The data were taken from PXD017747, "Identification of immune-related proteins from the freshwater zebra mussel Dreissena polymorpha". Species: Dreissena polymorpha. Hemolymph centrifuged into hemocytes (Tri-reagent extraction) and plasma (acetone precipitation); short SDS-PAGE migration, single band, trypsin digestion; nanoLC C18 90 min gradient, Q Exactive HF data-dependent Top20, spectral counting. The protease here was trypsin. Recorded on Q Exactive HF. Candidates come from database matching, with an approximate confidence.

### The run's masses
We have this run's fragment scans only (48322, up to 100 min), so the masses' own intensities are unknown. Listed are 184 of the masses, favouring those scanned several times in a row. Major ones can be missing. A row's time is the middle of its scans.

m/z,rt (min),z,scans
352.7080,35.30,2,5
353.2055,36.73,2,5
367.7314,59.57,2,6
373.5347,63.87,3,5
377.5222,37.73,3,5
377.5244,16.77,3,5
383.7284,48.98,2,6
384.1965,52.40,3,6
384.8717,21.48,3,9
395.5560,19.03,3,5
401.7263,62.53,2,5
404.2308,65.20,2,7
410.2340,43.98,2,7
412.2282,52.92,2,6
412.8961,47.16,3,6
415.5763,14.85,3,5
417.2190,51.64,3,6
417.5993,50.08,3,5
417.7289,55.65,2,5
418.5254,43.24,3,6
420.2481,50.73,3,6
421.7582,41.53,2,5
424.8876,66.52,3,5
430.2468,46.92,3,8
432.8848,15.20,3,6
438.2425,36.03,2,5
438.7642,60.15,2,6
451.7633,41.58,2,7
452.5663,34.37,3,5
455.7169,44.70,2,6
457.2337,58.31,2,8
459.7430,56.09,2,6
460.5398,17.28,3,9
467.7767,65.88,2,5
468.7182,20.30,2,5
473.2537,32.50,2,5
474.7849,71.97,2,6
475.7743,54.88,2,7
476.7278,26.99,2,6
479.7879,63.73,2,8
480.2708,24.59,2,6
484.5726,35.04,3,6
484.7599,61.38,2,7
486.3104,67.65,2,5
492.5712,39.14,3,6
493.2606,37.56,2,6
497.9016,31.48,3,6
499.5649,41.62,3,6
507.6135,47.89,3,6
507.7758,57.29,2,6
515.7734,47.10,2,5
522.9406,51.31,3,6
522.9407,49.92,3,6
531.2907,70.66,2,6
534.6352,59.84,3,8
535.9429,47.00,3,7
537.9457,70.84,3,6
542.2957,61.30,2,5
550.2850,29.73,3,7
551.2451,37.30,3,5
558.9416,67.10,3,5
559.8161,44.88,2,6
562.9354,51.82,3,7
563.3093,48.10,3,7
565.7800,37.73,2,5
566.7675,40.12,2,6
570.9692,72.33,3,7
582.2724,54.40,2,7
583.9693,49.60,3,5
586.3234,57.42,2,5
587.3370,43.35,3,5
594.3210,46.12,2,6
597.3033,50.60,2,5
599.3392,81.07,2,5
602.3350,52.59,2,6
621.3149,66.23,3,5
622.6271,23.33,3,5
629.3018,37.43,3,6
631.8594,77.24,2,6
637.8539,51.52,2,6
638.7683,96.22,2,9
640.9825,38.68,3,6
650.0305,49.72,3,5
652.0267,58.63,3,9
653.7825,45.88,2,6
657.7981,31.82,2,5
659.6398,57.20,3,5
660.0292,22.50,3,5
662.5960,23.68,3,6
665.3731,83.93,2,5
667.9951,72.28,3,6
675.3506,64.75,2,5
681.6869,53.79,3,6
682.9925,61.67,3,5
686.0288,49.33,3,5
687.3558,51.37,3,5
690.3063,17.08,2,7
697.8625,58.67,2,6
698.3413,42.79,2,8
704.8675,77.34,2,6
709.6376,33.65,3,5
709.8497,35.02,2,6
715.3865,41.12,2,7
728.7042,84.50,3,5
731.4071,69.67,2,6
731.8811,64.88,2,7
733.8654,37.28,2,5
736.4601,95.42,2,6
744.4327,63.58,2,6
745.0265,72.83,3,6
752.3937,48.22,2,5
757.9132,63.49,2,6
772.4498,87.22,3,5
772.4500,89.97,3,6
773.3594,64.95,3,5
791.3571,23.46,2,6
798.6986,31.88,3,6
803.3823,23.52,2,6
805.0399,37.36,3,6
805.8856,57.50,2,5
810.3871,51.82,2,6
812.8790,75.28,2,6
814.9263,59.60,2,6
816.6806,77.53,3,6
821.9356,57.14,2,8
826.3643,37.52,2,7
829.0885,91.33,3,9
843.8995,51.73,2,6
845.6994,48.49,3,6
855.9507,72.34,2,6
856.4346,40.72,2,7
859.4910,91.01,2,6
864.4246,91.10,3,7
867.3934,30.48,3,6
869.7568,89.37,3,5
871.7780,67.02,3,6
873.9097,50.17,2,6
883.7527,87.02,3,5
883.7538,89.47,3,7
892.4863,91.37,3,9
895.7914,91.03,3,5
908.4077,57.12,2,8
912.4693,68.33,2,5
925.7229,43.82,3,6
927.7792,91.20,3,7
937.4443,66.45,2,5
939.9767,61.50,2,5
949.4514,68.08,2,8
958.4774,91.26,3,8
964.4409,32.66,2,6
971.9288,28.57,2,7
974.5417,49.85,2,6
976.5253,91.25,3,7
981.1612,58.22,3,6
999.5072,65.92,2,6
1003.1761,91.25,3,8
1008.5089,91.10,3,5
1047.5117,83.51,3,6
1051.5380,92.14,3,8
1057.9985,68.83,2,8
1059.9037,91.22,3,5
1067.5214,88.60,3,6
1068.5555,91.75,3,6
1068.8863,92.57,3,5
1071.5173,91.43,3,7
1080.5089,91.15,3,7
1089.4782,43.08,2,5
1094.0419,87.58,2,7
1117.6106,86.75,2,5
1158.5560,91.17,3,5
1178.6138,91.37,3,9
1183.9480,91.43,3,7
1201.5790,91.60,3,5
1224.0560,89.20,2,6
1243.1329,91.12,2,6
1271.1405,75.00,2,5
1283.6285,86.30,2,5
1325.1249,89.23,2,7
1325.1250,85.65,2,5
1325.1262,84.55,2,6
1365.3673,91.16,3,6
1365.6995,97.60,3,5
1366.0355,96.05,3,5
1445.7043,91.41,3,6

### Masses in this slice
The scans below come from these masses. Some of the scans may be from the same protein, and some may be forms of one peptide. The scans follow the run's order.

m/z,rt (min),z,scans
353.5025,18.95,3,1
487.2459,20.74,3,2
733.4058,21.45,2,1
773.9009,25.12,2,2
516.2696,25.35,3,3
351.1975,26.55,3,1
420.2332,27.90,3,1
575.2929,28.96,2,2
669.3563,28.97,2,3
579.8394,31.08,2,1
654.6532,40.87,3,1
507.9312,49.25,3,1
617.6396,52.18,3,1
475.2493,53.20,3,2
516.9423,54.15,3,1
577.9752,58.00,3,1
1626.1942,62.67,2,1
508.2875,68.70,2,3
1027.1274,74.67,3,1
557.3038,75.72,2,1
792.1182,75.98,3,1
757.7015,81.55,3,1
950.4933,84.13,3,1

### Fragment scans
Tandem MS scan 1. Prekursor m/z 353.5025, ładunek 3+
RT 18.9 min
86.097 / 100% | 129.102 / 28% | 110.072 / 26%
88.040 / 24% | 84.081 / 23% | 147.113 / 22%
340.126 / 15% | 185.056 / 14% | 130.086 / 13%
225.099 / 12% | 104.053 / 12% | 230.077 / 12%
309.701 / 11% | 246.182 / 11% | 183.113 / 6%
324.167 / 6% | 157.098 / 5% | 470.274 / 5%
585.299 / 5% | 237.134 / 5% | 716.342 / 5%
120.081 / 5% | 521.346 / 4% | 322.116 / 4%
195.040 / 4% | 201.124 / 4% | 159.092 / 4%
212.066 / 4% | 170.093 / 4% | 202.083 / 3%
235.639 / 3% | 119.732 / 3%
Labelled peaks: 147.11 is y1, 246.18 is y2, 470.27 is y4, 235.64 is y4^2, 585.30 is y5, 716.34 is y6, 129.10 is y1-18, 130.09 is y1-17, 201.12 is a2, 202.08 is int(DN-28), 225.10 is int(SH), 230.08 is int(DN), 237.13 is int(HV), 322.12 is int(DSH-18), 324.17 is int(SHV), 340.13 is int(DSH), 84.08 is imm K-17, 86.10 is imm L/I, 88.04 is imm D, 104.05 is imm M, 110.07 is imm H
Assignment: LDNMDSHVK
P(correct): 0.99
Protein: a variant or close relative of C1q domain-containing protein (DPMN_184295, A0A9D4DKK9)

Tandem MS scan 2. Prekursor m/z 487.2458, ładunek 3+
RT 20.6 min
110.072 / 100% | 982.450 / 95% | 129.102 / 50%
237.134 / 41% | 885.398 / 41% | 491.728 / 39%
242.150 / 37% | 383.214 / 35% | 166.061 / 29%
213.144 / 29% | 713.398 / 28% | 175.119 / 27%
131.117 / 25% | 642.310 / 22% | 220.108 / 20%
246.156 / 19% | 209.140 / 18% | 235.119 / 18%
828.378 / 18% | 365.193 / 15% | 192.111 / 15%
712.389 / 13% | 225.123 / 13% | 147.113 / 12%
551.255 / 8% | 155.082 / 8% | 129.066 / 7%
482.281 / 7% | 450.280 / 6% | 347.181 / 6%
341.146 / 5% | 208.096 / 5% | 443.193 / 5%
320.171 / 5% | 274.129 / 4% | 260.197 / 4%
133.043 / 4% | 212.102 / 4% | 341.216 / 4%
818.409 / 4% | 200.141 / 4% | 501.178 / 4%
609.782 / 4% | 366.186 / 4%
Labelled peaks: 175.12 is y1, 246.16 is y2, 383.21 is y3, 192.11 is y3^2, 482.28 is y4, 642.31 is y5, 828.38 is y7, 885.40 is y8, 982.45 is y9, 491.73 is y9^2, 609.78 is y11^2, 242.15 is b2, 341.22 is b3, 818.41 is b8, 366.19 is y3-17, 551.26 is y10-18^2, 225.12 is b2-17, 155.08 is int(PG), 209.14 is int(VH-28), 212.10 is int(PGG), 235.12 is int(HP), 237.13 is int(VH), 341.15 is int(PGGE), 365.19 is int(QVH), 501.18 is int(PGGEC(cam)), 110.07 is imm H, 133.04 is imm C(cam)
Assignment: IQVHPGGEC(cam)VHAR
P(correct): 0.99
Protein: Cystatin domain-containing protein (DPMN_051146, A0A9D4CI23)

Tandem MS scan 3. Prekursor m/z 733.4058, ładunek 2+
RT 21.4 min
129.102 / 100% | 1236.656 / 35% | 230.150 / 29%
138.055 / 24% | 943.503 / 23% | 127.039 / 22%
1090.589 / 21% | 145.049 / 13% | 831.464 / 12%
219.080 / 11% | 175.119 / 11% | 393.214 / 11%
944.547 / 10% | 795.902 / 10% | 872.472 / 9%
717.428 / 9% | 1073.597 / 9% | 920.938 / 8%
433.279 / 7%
Labelled peaks: 433.28 is y4, 717.43 is y7, 831.46 is y8, 944.55 is y9, 1073.60 is y10, 1236.66 is y11, 230.15 is b2, 393.21 is b3, 129.10 is y1-18
Assignment: TKYELNGVQTGKK
P(correct): 0.99
Protein: Cystatin domain-containing protein (DPMN_051146, A0A9D4CI23)

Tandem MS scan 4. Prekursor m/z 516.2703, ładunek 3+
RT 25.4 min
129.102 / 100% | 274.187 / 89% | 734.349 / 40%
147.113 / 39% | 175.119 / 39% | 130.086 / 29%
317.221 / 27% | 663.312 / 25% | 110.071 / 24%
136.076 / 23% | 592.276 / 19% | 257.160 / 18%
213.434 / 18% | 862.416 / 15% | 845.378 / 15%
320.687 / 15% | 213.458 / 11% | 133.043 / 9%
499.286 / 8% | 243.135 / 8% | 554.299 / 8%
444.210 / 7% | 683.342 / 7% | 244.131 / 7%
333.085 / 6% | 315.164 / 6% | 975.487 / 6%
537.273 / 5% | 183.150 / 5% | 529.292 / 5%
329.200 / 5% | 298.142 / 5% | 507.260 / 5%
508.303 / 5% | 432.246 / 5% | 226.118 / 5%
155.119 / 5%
Labelled peaks: 147.11 is y1, 317.22 is y3, 432.25 is y4, 592.28 is y5, 663.31 is y6, 734.35 is y7, 862.42 is y8, 975.49 is y9, 315.16 is b3, 129.10 is y1-18, 130.09 is y1-17, 845.38 is y8-17, 298.14 is b3-17, 554.30 is b5-18, 333.09 is int(C(cam)DG), 444.21 is int(ADKE), 499.29 is int(KEIQ), 133.04 is imm C(cam)
Assignment: KADKEIQAAC(cam)DGLK
P(correct): 0.99
Protein: Cystatin domain-containing protein (DPMN_051146, A0A9D4CI23)

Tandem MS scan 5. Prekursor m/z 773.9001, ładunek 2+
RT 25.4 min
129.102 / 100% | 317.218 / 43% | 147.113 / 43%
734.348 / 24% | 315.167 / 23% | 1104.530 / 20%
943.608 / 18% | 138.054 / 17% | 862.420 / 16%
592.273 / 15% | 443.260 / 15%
The same neutral mass as scan 4, in a different charge state and at about the same time. The peaks in common include scan 4's b3, y1, y3, y5, y7 and y8.
Labelled peaks: 147.11 is y1, 317.22 is y3, 592.27 is y5, 734.35 is y7, 862.42 is y8, 1104.53 is y10, 315.17 is b3, 443.26 is b4, 129.10 is y1-18
Assignment: KADKEIQAAC(cam)DGLK
P(correct): 0.99
Protein: Cystatin domain-containing protein (DPMN_051146, A0A9D4CI23)

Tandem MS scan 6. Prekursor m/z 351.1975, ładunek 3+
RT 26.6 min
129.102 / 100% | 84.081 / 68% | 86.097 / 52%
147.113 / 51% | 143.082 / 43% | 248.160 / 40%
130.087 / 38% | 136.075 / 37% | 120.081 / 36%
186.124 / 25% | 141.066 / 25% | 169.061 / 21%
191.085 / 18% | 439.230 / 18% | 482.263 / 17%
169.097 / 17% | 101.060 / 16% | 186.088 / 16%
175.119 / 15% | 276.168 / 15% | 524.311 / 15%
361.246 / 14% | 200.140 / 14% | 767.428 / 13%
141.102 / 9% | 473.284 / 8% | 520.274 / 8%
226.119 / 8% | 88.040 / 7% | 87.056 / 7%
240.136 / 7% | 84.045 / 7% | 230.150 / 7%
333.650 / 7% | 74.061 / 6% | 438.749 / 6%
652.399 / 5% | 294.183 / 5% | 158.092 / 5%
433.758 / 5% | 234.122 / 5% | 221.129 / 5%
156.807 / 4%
Labelled peaks: 147.11 is y1, 74.06 is y1^2, 248.16 is y2, 361.25 is y3, 524.31 is y4, 652.40 is y5, 767.43 is y6, 433.76 is y7^2, 186.09 is b2, 129.10 is y1-18, 130.09 is y1-17, 230.15 is y2-18, 482.26 is y8-17^2, 169.06 is b2-17, 158.09 is a2, 520.27 is int(DKYI), 84.08 is imm K-17, 86.10 is imm L/I, 87.06 is imm N, 88.04 is imm D, 136.08 is imm Y
Assignment: ANVDKYITK
P(correct): 0.99
Protein: Tubulin polymerization-promoting protein family member 3 (DPMN_035444, A0A9D4MAK8)

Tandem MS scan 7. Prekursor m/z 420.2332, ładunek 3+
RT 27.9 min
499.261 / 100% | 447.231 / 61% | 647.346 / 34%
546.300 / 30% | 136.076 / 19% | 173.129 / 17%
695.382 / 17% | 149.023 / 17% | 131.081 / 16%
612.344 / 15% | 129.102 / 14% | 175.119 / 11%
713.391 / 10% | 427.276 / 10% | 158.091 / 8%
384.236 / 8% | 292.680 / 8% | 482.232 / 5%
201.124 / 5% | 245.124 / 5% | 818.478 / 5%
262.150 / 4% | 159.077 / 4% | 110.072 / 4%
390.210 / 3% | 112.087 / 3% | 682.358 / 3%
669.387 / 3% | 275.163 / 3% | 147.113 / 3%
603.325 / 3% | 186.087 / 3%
Labelled peaks: 175.12 is y1, 262.15 is y2, 390.21 is y3, 447.23 is y4, 546.30 is y5, 647.35 is y6, 384.24 is b3, 499.26 is b4, 612.34 is b5, 713.39 is b6, 158.09 is y1-17, 245.12 is y2-17, 482.23 is b4-17, 695.38 is b6-18, 173.13 is int(TV-28), 186.09 is int(GQ), 201.12 is int(TV), 112.09 is imm R-17
Assignment: RINDITVGQSR
P(correct): 0.75

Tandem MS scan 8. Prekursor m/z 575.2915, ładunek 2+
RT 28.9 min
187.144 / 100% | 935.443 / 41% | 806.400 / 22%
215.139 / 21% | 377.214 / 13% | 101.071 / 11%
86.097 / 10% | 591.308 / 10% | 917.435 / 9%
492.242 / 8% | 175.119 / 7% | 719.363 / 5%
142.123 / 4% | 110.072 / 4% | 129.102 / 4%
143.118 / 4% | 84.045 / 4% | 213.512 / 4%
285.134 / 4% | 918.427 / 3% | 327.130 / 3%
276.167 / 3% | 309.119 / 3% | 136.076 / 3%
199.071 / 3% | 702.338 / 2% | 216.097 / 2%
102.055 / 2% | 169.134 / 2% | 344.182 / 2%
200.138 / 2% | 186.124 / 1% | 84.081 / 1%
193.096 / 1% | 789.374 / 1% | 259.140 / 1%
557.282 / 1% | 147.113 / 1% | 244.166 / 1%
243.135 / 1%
Labelled peaks: 175.12 is y1, 276.17 is y2, 377.21 is y3, 492.24 is y4, 591.31 is y5, 719.36 is y6, 806.40 is y7, 935.44 is y8, 215.14 is b2, 344.18 is b3, 259.14 is y2-17, 702.34 is y6-17, 789.37 is y7-17, 917.44 is y8-18, 187.14 is a2, 216.10 is int(SQ), 243.14 is int(IE), 84.05 is imm E-18, 86.10 is imm L/I, 101.07 is imm Q, 102.06 is imm E
Assignment: TIESQVDTTR
P(correct): 0.99
Protein: C1q domain-containing protein (DPMN_184295, A0A9D4DKK9)

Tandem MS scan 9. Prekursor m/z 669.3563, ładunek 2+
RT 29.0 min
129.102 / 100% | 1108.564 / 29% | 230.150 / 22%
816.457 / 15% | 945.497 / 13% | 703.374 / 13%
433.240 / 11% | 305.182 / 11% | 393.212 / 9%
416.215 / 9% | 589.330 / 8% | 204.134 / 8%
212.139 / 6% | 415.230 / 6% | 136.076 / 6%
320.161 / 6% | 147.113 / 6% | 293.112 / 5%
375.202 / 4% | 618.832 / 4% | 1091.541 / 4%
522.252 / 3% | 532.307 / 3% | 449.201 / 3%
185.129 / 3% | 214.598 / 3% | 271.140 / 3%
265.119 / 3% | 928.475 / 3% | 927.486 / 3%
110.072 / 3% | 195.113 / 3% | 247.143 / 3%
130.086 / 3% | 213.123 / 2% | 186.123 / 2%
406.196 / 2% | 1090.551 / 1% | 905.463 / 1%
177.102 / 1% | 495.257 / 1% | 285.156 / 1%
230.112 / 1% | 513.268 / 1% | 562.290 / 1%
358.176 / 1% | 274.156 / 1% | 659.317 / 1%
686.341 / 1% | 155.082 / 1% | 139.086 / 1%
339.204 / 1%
Against scan 3, this peptide measures about 128.10 Da lighter. Shared peaks include scan 3's b2 and b3. Shifted by that mass: that scan's y4 to 305.18 (y3 here), y7 to 589.33 (y6 here), y8 to 703.37 (y7 here), y9 to 816.46 (y8 here), y10 to 945.50 (y9 here).
Labelled peaks: 147.11 is y1, 204.13 is y2, 305.18 is y3, 433.24 is y4, 532.31 is y5, 589.33 is y6, 703.37 is y7, 816.46 is y8, 945.50 is y9, 1108.56 is y10, 618.83 is y11^2, 230.15 is b2, 393.21 is b3, 522.25 is b4, 905.46 is b8, 129.10 is y1-18, 130.09 is y1-17, 186.12 is y2-18, 415.23 is y4-18, 416.22 is y4-17, 686.34 is y7-17, 927.49 is y9-18, 928.48 is y9-17, 1090.55 is y10-18, 1091.54 is y10-17, 212.14 is b2-18, 213.12 is b2-17, 230.11 is int(QT), 265.12 is int(YE-28), 271.14 is int(NGV), 285.16 is int(LNG), 293.11 is int(YE), 406.20 is int(YEL), 136.08 is imm Y
Assignment: TKYELNGVQTGK
P(correct): 0.99
Protein: Cystatin domain-containing protein (DPMN_051146, A0A9D4CI23)

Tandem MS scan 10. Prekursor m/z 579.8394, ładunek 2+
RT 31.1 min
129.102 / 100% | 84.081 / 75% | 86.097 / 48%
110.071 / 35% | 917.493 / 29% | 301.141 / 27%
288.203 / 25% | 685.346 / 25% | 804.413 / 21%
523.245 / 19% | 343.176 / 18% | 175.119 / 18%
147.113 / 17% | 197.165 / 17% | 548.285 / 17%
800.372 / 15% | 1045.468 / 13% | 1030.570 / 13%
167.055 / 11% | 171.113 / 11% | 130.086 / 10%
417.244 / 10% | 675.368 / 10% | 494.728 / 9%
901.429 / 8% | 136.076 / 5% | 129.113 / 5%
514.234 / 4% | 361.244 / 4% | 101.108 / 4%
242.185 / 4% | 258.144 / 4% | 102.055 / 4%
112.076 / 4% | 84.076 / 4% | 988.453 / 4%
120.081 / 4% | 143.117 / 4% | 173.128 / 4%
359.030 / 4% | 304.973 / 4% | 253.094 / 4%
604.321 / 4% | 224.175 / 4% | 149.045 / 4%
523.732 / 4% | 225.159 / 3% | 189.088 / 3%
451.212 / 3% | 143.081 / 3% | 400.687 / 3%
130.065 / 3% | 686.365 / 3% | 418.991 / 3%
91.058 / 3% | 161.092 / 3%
Labelled peaks: 147.11 is y1, 361.24 is y3, 604.32 is y5, 675.37 is y6, 804.41 is y7, 917.49 is y8, 1030.57 is y9, 242.19 is b2, 129.10 is y1-18, 130.09 is y1-17, 224.18 is b2-18, 225.16 is b2-17, 101.11 is a1, 84.08 is imm K-17, 86.10 is imm L/I, 102.06 is imm E
Assignment: KLIEANETLK
P(correct): 0.99
Protein: NADPH-dependent FMN reductase-like domain-containing protein (DPMN_047477, A0A9D4DAF2)

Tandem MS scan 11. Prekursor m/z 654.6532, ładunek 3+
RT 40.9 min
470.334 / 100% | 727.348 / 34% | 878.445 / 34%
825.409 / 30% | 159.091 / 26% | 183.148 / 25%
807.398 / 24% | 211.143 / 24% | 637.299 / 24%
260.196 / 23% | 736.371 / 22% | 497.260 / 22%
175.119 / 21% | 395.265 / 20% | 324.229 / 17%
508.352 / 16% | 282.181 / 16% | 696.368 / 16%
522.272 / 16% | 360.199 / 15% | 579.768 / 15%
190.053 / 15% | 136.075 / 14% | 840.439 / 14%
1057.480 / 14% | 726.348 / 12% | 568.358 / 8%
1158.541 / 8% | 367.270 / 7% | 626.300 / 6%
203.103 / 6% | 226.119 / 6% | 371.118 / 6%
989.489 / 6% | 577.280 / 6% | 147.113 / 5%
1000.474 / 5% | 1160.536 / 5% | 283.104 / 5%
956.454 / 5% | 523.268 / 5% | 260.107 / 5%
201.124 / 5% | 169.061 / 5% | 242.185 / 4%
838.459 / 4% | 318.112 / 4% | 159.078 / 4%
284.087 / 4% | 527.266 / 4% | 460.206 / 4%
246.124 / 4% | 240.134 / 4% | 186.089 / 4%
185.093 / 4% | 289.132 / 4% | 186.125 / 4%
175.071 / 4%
Labelled peaks: 147.11 is y1, 522.27 is y4, 637.30 is y5, 736.37 is y6, 807.40 is y7, 878.45 is y8, 696.37 is b7, 825.41 is b8, 956.45 is b9, 989.49 is y9-17
Assignment: VPQATQAEMQAAVDSC(cam)KK
P(correct): 0.99
Protein: methylmalonate-semialdehyde dehydrogenase (CoA acylating) (DPMN_094828, A0A9D4L5R8)
Likely also present: QGDSWTETGC(cam)LTEHGQR [z=3] - 175.12 is y1, 186.09 is b2, 360.20 is y3, 497.26 is y4, 626.30 is y5, 727.35 is y6, 840.44 is y7, 1158.54 is y10

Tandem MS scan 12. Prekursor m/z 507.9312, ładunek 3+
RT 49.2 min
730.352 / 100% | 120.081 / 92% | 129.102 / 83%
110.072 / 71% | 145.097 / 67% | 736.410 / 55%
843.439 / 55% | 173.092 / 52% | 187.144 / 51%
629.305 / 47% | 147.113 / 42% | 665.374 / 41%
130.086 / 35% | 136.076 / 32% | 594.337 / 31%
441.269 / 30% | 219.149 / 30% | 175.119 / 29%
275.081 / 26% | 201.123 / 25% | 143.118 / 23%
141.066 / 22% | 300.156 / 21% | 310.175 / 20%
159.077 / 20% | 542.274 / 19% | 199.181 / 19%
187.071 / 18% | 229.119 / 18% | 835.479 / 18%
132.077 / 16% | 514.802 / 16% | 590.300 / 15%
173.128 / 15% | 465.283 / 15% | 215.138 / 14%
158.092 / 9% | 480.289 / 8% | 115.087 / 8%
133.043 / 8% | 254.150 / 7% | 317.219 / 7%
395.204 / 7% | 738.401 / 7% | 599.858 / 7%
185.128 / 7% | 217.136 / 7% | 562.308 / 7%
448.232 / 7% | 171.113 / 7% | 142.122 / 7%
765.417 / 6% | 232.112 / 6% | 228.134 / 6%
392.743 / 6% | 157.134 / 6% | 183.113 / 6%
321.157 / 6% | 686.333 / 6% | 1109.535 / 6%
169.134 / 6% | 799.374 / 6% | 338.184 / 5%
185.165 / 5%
Labelled peaks: 147.11 is y1, 480.29 is y4, 594.34 is y6, 665.37 is y7, 736.41 is y8, 835.48 is y9, 187.07 is b2, 300.16 is b3, 129.10 is y1-18, 130.09 is y1-17, 159.08 is a2, 110.07 is imm H, 133.04 is imm C(cam)
Assignment: ADLINC(cam)VAAGGPHVK
P(correct): 0.99
Protein: Tubulin polymerization-promoting protein family member 3 (DPMN_035444, A0A9D4MAK8)

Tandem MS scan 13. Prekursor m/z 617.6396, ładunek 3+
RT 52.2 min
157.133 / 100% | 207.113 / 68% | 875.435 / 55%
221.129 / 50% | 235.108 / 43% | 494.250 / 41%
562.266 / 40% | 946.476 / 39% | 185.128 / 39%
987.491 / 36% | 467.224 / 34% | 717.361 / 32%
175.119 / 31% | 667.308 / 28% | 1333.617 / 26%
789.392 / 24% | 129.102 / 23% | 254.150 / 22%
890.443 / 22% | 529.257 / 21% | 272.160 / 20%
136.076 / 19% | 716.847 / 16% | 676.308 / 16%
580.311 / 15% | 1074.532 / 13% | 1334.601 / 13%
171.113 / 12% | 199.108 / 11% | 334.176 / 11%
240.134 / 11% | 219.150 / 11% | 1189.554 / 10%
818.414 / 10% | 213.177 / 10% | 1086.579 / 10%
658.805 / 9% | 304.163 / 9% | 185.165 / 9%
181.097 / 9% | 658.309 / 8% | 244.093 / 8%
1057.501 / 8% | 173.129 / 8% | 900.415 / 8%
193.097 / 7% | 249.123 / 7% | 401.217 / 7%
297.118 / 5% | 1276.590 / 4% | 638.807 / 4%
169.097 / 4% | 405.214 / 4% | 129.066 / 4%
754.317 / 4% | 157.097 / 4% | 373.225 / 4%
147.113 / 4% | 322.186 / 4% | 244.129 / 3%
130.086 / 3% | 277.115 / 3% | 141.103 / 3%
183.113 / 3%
Labelled peaks: 175.12 is y1, 304.16 is y2, 467.22 is y3, 580.31 is y4, 717.36 is y5, 818.41 is y6, 875.44 is y7, 946.48 is y8, 1074.53 is y9, 1189.55 is y10, 1276.59 is y11, 638.81 is y11^2, 1333.62 is y12, 667.31 is y12^2, 716.85 is y13^2, 890.44 is y16^2, 185.13 is b2, 272.16 is b3, 1057.50 is y9-17, 529.26 is y9-17^2, 658.31 is y12-18^2, 658.81 is y12-17^2, 254.15 is b3-18, 401.22 is b4-18, 157.13 is a2, 129.07 is int(AG), 129.10 is int(VG-28), 157.10 is int(VG), 207.11 is int(SF-28), 235.11 is int(SF), 244.09 is int(DQ), 244.13 is int(VGS), 334.18 is int(SFV), 136.08 is imm Y
Assignment: AISFVGSDQAGTHIYER
P(correct): 0.99
Protein: methylmalonate-semialdehyde dehydrogenase (CoA acylating) (DPMN_094828, A0A9D4L5R8)

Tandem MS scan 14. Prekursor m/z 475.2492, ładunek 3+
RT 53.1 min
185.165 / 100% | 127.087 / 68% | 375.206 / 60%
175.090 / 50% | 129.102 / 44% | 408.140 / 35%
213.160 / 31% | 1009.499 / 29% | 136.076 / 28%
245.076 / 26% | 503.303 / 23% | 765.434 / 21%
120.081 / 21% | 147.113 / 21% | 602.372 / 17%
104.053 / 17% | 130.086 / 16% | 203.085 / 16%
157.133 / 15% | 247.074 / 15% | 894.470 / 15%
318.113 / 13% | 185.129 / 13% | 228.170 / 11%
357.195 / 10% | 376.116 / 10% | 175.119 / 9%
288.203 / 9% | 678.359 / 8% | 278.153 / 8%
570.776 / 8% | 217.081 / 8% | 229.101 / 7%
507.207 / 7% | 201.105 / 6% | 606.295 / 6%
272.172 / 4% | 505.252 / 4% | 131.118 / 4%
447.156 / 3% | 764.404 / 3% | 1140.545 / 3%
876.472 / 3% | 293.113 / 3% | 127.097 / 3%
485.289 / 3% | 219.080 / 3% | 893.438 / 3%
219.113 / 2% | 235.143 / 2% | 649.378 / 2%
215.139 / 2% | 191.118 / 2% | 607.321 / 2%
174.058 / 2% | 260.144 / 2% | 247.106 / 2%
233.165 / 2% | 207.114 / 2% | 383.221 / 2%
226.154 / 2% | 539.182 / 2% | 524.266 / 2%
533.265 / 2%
Labelled peaks: 147.11 is y1, 602.37 is y5, 765.43 is y6, 383.22 is y6^2, 894.47 is y7, 1009.50 is y8, 505.25 is y8^2, 1140.55 is y9, 570.78 is y9^2, 606.30 is y10^2, 213.16 is b2, 129.10 is y1-18, 130.09 is y1-17, 228.17 is y2-18, 876.47 is y7-18, 185.17 is a2, 318.11 is int(AMD), 357.20 is int(MKP), 376.12 is int(MDE), 408.14 is int(DEY), 447.16 is int(AMDE), 539.18 is int(MDEY), 104.05 is imm M, 136.08 is imm Y
Assignment: VLAMDEYMKPVK
P(correct): 0.75

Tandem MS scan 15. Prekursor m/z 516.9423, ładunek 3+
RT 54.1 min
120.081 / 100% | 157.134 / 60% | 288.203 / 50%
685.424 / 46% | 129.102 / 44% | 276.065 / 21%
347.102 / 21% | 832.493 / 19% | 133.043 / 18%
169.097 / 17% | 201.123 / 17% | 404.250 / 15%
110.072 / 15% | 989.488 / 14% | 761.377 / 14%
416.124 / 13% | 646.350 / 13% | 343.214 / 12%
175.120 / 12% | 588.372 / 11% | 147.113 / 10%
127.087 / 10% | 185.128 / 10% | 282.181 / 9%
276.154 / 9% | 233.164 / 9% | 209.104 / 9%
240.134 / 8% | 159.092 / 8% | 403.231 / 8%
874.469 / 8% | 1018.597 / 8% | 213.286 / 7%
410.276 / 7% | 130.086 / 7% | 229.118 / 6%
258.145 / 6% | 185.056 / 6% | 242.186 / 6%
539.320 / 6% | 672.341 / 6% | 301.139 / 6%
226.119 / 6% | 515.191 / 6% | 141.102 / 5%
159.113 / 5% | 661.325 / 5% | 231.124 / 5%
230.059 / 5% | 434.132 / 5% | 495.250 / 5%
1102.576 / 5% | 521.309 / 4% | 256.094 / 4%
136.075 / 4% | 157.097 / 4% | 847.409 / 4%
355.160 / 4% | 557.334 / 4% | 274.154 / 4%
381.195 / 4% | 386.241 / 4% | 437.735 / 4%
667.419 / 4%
Labelled peaks: 147.11 is y1, 276.15 is y2, 404.25 is y3, 588.37 is y5, 685.42 is y6, 343.21 is y6^2, 832.49 is y7, 1018.60 is y9, 185.13 is b2, 129.10 is y1-18, 130.09 is y1-17, 258.15 is y2-18, 386.24 is y3-18, 667.42 is y6-18, 157.13 is a2, 282.18 is int(PAI), 347.10 is int(C(cam)DA), 410.28 is int(PAIK), 434.13 is int(C(cam)DAS), 539.32 is int(PAIKE), 120.08 is imm F, 133.04 is imm C(cam)
Assignment: AIC(cam)DASVFPAIKEK
P(correct): 0.99
Protein: Tubulin polymerization-promoting protein family member 3 (DPMN_035444, A0A9D4MAK8)

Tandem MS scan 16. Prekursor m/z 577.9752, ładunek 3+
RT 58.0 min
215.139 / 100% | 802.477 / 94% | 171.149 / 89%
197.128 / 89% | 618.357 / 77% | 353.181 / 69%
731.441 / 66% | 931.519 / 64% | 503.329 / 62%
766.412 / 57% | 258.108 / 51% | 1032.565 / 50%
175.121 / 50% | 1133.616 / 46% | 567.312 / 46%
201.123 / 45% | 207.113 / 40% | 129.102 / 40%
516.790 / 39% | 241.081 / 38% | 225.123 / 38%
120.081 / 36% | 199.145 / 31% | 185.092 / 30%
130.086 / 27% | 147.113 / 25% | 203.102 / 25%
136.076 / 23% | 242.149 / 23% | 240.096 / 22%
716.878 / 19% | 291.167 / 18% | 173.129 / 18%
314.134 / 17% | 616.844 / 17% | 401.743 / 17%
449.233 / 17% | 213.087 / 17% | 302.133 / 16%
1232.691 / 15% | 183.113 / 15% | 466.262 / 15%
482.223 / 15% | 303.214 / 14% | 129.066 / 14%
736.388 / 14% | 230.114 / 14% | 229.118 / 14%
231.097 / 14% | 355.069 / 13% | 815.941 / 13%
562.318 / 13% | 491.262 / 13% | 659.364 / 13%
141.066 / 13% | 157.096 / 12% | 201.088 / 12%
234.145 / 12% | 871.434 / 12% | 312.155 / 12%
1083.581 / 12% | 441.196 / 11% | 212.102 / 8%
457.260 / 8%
Labelled peaks: 175.12 is y1, 303.21 is y2, 503.33 is y4, 618.36 is y5, 731.44 is y6, 802.48 is y7, 401.74 is y7^2, 931.52 is y8, 466.26 is y8^2, 1032.57 is y9, 516.79 is y9^2, 1133.62 is y10, 567.31 is y10^2, 1232.69 is y11, 616.84 is y11^2, 457.26 is y8-18^2, 736.39 is y13-18^2, 225.12 is b2-18, 353.18 is b3-18, 482.22 is b4-18, 215.14 is a2, 173.13 is int(VT-28), 183.11 is int(VT-18), 185.09 is int(TT-18), 201.09 is int(EA), 201.12 is int(VT), 203.10 is int(TT), 213.09 is int(TE-18), 229.12 is int(EV), 230.11 is int(QE-28), 231.10 is int(TE), 240.10 is int(QE-18), 242.15 is int(LQ), 258.11 is int(QE), 302.13 is int(TEA)
Assignment: ELQEVTTEALDTVKR
P(correct): 0.95
Protein: PurE domain-containing protein (DPMN_107714, A0A9D4QK77)

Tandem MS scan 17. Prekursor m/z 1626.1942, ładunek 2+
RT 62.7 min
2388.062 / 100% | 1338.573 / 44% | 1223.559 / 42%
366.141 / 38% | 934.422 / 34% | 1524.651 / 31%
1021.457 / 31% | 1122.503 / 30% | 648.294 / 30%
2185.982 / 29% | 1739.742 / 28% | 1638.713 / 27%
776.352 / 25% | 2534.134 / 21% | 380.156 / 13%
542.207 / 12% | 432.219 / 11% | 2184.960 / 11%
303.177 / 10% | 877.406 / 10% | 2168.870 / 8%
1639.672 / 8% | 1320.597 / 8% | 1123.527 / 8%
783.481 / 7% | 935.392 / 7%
Labelled peaks: no assignments
Assignment: no reliable match

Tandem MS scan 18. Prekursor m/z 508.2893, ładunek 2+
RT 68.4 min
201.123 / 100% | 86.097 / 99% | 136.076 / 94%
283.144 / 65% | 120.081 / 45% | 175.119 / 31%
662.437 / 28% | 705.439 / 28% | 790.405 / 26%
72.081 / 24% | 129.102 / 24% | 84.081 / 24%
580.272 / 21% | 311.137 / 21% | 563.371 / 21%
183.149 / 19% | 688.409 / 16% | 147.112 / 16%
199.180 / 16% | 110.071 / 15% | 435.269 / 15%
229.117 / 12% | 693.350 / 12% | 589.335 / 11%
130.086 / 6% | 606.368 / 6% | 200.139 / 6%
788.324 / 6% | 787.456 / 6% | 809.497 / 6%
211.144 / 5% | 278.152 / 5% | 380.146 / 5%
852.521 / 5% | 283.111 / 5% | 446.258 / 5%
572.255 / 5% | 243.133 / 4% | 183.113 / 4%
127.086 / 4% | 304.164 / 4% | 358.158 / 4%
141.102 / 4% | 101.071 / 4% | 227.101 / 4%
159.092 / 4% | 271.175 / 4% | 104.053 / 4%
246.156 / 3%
Labelled peaks: no assignments
Assignment: no confident match

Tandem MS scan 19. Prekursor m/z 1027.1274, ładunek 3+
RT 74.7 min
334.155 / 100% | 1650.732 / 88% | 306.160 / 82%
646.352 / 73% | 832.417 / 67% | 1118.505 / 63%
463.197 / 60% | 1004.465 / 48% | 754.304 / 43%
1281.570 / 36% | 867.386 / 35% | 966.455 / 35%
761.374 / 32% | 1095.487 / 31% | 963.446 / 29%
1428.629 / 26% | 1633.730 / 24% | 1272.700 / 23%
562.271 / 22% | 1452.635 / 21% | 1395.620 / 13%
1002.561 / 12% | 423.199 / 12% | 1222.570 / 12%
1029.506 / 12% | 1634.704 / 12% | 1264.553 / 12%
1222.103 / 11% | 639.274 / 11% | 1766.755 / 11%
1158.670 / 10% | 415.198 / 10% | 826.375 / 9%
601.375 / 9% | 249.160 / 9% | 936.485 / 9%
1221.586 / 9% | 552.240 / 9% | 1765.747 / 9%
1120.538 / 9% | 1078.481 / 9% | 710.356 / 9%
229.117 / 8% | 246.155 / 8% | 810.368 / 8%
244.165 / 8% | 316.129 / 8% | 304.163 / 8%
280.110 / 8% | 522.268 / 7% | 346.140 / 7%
Labelled peaks: 304.16 is y2, 646.35 is y5, 761.37 is y6, 832.42 is y7, 1004.47 is y9, 1118.51 is y10, 1281.57 is y11, 1395.62 is y12, 1452.64 is y13, 1650.73 is y15, 1765.75 is y16, 334.16 is b2, 463.20 is b3, 562.27 is b4, 1428.63 is b12, 1264.55 is y11-17, 306.16 is a2, 229.12 is int(EV), 316.13 is int(WE), 415.20 is int(WEV), 423.20 is int(HGID), 1766.76 is y16 M+1
Assignment: FWEVISDEHGIDPTGNYNGDADTQLER selected as M+1
P(correct): 0.99
Protein: Tubulin beta chain (DPMN_082856, A0A9D3Y8V0)

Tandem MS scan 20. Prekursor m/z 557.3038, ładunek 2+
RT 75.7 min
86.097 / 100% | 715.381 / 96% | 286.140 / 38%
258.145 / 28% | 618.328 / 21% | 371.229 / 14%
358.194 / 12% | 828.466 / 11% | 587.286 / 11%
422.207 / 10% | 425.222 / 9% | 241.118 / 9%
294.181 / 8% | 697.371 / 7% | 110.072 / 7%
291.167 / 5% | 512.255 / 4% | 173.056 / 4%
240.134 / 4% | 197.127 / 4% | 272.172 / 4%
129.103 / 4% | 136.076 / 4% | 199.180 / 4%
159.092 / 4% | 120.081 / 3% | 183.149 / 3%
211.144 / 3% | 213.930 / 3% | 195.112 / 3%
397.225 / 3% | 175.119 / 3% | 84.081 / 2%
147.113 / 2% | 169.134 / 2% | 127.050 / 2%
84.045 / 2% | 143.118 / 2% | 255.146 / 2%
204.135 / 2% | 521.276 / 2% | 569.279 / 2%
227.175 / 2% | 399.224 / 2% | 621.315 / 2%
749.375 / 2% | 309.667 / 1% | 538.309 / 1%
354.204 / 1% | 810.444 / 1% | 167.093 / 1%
Labelled peaks: 147.11 is y1, 204.14 is y2, 291.17 is y3, 422.21 is y4, 521.28 is y5, 618.33 is y6, 309.67 is y6^2, 715.38 is y7, 358.19 is y7^2, 828.47 is y8, 173.06 is b2, 286.14 is b3, 399.22 is b4, 129.10 is y1-18, 697.37 is y7-18, 258.15 is a3, 371.23 is a4, 169.13 is int(PV-28), 183.15 is int(LP-28), 195.11 is int(PP), 197.13 is int(PV), 199.18 is int(LL-28), 211.14 is int(LP), 227.18 is int(LL), 294.18 is int(PPV), 425.22 is int(PPVM), 512.26 is int(PPVMS), 569.28 is int(PPVMSG), 84.08 is imm K-17, 86.10 is imm L/I
Assignment: DGLLPPVMSGK
P(correct): 0.50
Other contenders: DGILPPVMSGK 0.50
Protein: Uncharacterized protein (DPMN_176425, A0A9D4E6W1)

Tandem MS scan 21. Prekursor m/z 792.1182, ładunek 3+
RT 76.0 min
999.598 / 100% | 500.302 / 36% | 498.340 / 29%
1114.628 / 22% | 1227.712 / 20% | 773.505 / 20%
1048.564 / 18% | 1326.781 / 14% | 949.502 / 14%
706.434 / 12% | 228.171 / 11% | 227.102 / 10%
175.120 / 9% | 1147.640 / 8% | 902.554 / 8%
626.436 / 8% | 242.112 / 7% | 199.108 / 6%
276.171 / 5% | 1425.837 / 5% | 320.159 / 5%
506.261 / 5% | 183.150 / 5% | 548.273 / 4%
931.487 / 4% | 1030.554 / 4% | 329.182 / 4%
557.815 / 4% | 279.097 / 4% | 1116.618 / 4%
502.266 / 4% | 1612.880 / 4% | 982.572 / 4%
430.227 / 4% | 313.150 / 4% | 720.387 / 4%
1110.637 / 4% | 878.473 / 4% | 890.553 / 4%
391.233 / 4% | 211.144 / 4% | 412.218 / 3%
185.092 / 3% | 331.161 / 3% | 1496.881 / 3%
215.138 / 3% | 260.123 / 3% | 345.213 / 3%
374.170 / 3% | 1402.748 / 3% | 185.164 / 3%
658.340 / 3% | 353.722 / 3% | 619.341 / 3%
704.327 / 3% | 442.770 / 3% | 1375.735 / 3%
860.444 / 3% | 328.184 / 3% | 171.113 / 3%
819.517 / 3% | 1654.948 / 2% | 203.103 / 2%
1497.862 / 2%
Labelled peaks: 175.12 is y1, 498.34 is y4, 626.44 is y5, 773.51 is y6, 1425.84 is y12, 1496.88 is y13, 1654.95 is y15, 619.34 is b5, 720.39 is b6, 878.47 is b8, 949.50 is b9, 502.27 is b4-18, 860.44 is b8-18, 931.49 is b9-18, 242.11 is int(TGT-18), 260.12 is int(TGT), 328.18 is int(VID), 331.16 is int(TGTA), 506.26 is int(KYDV)
Assignment: LKYDVTGTALVIDPDFKPILR
P(correct): 0.25
Other contenders: LKYDVTGTAVLIDPDFKPILR 0.15

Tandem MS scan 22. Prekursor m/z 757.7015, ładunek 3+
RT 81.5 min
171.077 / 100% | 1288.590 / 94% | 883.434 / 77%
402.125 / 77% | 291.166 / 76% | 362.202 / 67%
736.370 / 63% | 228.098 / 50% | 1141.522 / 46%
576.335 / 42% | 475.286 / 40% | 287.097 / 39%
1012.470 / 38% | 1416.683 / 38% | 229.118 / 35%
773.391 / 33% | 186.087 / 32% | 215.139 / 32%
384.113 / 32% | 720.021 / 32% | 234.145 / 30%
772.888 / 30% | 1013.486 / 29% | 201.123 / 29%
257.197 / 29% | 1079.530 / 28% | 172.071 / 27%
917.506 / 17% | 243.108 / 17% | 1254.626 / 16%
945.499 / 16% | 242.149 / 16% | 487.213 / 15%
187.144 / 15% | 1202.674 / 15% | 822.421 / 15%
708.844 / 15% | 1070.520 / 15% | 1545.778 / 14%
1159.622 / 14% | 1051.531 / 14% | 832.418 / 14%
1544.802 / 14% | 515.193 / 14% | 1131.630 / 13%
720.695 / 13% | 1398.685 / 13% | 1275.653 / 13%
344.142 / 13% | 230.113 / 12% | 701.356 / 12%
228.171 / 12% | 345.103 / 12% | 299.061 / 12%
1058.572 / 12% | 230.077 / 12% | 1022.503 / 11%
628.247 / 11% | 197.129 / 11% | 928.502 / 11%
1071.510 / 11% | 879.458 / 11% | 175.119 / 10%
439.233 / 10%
Labelled peaks: 234.15 is y2, 291.17 is y3, 362.20 is y4, 475.29 is y5, 576.34 is y6, 736.37 is y7, 883.43 is y8, 1012.47 is y9, 1141.52 is y10, 1288.59 is y11, 1416.68 is y12, 708.84 is y12^2, 1544.80 is y13, 772.89 is y13^2, 822.42 is y14^2, 1022.50 is y18^2, 1079.53 is y20^2, 720.02 is y20^3, 171.08 is b2, 228.10 is b3, 628.25 is b7, 1398.69 is y12-18, 1013.49 is y18-18^2, 1070.52 is y20-18^2, 172.07 is int(GGG), 187.14 is int(TL-28), 197.13 is int(TL-18), 201.12 is int(DL-28), 215.14 is int(TL), 228.17 is int(VK), 229.12 is int(DL), 230.08 is int(GGD), 242.15 is int(LAG), 257.20 is int(KK), 287.10 is int(GGGD), 344.14 is int(DDL), 345.10 is int(GGDD), 773.39 is y13^2 M+1
Assignment: (ac)-AGGGDDLVKKFEEFC(cam)TLAGSK
P(correct): 0.99
Protein: Tubulin polymerization-promoting protein family member 3 (DPMN_035444, A0A9D4MAK8)

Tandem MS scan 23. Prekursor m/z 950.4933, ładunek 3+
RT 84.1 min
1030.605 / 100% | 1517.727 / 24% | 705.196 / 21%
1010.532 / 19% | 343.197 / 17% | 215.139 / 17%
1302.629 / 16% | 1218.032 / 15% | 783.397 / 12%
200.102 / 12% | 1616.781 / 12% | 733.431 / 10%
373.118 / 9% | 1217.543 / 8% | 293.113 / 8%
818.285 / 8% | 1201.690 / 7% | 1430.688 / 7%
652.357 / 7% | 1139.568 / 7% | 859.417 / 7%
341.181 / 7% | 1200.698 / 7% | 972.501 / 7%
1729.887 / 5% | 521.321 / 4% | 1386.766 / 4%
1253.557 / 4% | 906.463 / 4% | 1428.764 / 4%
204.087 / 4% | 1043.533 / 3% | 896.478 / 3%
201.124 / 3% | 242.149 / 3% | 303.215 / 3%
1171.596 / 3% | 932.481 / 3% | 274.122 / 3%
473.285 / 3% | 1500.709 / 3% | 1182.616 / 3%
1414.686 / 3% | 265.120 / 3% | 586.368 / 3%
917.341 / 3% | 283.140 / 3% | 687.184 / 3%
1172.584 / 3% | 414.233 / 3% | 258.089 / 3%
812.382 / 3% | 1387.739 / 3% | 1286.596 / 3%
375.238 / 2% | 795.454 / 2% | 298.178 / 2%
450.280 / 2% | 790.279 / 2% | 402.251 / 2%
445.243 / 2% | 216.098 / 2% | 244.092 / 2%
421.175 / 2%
Labelled peaks: 402.25 is y4, 473.29 is y5, 586.37 is y6, 733.43 is y7, 1030.61 is y10, 1200.70 is y12, 1386.77 is y14, 859.42 is b8, 972.50 is b9, 1043.53 is b10, 1171.60 is b11, 1387.74 is y26-18^2, 242.15 is int(AVA), 244.09 is int(GEG), 298.18 is int(PTV), 421.18 is int(QYE), 445.24 is int(PTVF)
Assignment: GTDETKNILAQYEGEGIPTVFIAVAGR
P(correct): 0.90
Protein: PurE domain-containing protein (DPMN_107714, A0A9D4QK77)

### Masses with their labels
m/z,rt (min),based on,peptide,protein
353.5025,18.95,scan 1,LDNMDSHVK,a variant or close relative of C1q domain-containing protein (A0A9D4DKK9)
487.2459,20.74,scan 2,IQVHPGGEC(cam)VHAR,Cystatin domain-containing protein (A0A9D4CI23)
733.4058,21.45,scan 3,TKYELNGVQTGKK,Cystatin domain-containing protein (A0A9D4CI23)
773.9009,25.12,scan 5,KADKEIQAAC(cam)DGLK,Cystatin domain-containing protein (A0A9D4CI23)
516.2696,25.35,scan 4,KADKEIQAAC(cam)DGLK,Cystatin domain-containing protein (A0A9D4CI23)
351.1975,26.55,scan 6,ANVDKYITK,Tubulin polymerization-promoting protein family member 3 (A0A9D4MAK8)
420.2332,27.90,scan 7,RINDITVGQSR (uncertain),-
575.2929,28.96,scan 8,TIESQVDTTR,C1q domain-containing protein (A0A9D4DKK9)
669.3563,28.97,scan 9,TKYELNGVQTGK,Cystatin domain-containing protein (A0A9D4CI23)
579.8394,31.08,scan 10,KLIEANETLK,NADPH-dependent FMN reductase-like domain-containing protein (A0A9D4DAF2)
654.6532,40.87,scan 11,VPQATQAEMQAAVDSC(cam)KK,methylmalonate-semialdehyde dehydrogenase (CoA acylating) (A0A9D4L5R8)
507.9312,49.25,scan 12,ADLINC(cam)VAAGGPHVK,Tubulin polymerization-promoting protein family member 3 (A0A9D4MAK8)
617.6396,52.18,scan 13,AISFVGSDQAGTHIYER,methylmalonate-semialdehyde dehydrogenase (CoA acylating) (A0A9D4L5R8)
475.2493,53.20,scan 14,VLAMDEYMKPVK (uncertain),-
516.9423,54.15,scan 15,AIC(cam)DASVFPAIKEK,Tubulin polymerization-promoting protein family member 3 (A0A9D4MAK8)
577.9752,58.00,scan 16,ELQEVTTEALDTVKR,PurE domain-containing protein (A0A9D4QK77)
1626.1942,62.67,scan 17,no label,-
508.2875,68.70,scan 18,no label,-
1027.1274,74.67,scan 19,FWEVISDEHGIDPTGNYNGDADTQLER selected as M+1,Tubulin beta chain (A0A9D3Y8V0)
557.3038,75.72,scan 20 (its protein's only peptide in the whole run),DGLLPPVMSGK (I or L uncertain),Uncharacterized protein (A0A9D4E6W1) (rests on one peptide)
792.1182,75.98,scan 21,LKYDVTGTALVIDPDFKPILR (only a guess),-
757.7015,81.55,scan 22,(ac)-AGGGDDLVKKFEEFC(cam)TLAGSK,Tubulin polymerization-promoting protein family member 3 (A0A9D4MAK8)
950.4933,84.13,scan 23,GTDETKNILAQYEGEGIPTVFIAVAGR,PurE domain-containing protein (A0A9D4QK77)

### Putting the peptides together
- Scans 1 and 8: 2 peptides of C1q domain-containing protein (DPMN_184295, A0A9D4DKK9) or of its close relatives.
- Scans 2, 3, 4, 5 and 9: 4 peptides of Cystatin domain-containing protein (DPMN_051146, A0A9D4CI23). These scans cover residues 14-27, 61-73 and 85-97 of its 105 residues.
- Scans 6, 12, 15 and 22: 4 peptides of Tubulin polymerization-promoting protein family member 3 (DPMN_035444, A0A9D4MAK8). These scans cover residues 2-22, 51-64, 74-82 and 109-123 of its 184 residues.
- Scans 11 and 13: 2 peptides of methylmalonate-semialdehyde dehydrogenase (CoA acylating) (DPMN_094828, A0A9D4L5R8). These scans cover residues 59-76 and 244-260 of its 522 residues.
- Scans 16 and 23: 2 peptides of PurE domain-containing protein (DPMN_107714, A0A9D4QK77). These scans cover residues 232-246 and 303-329 of its 429 residues.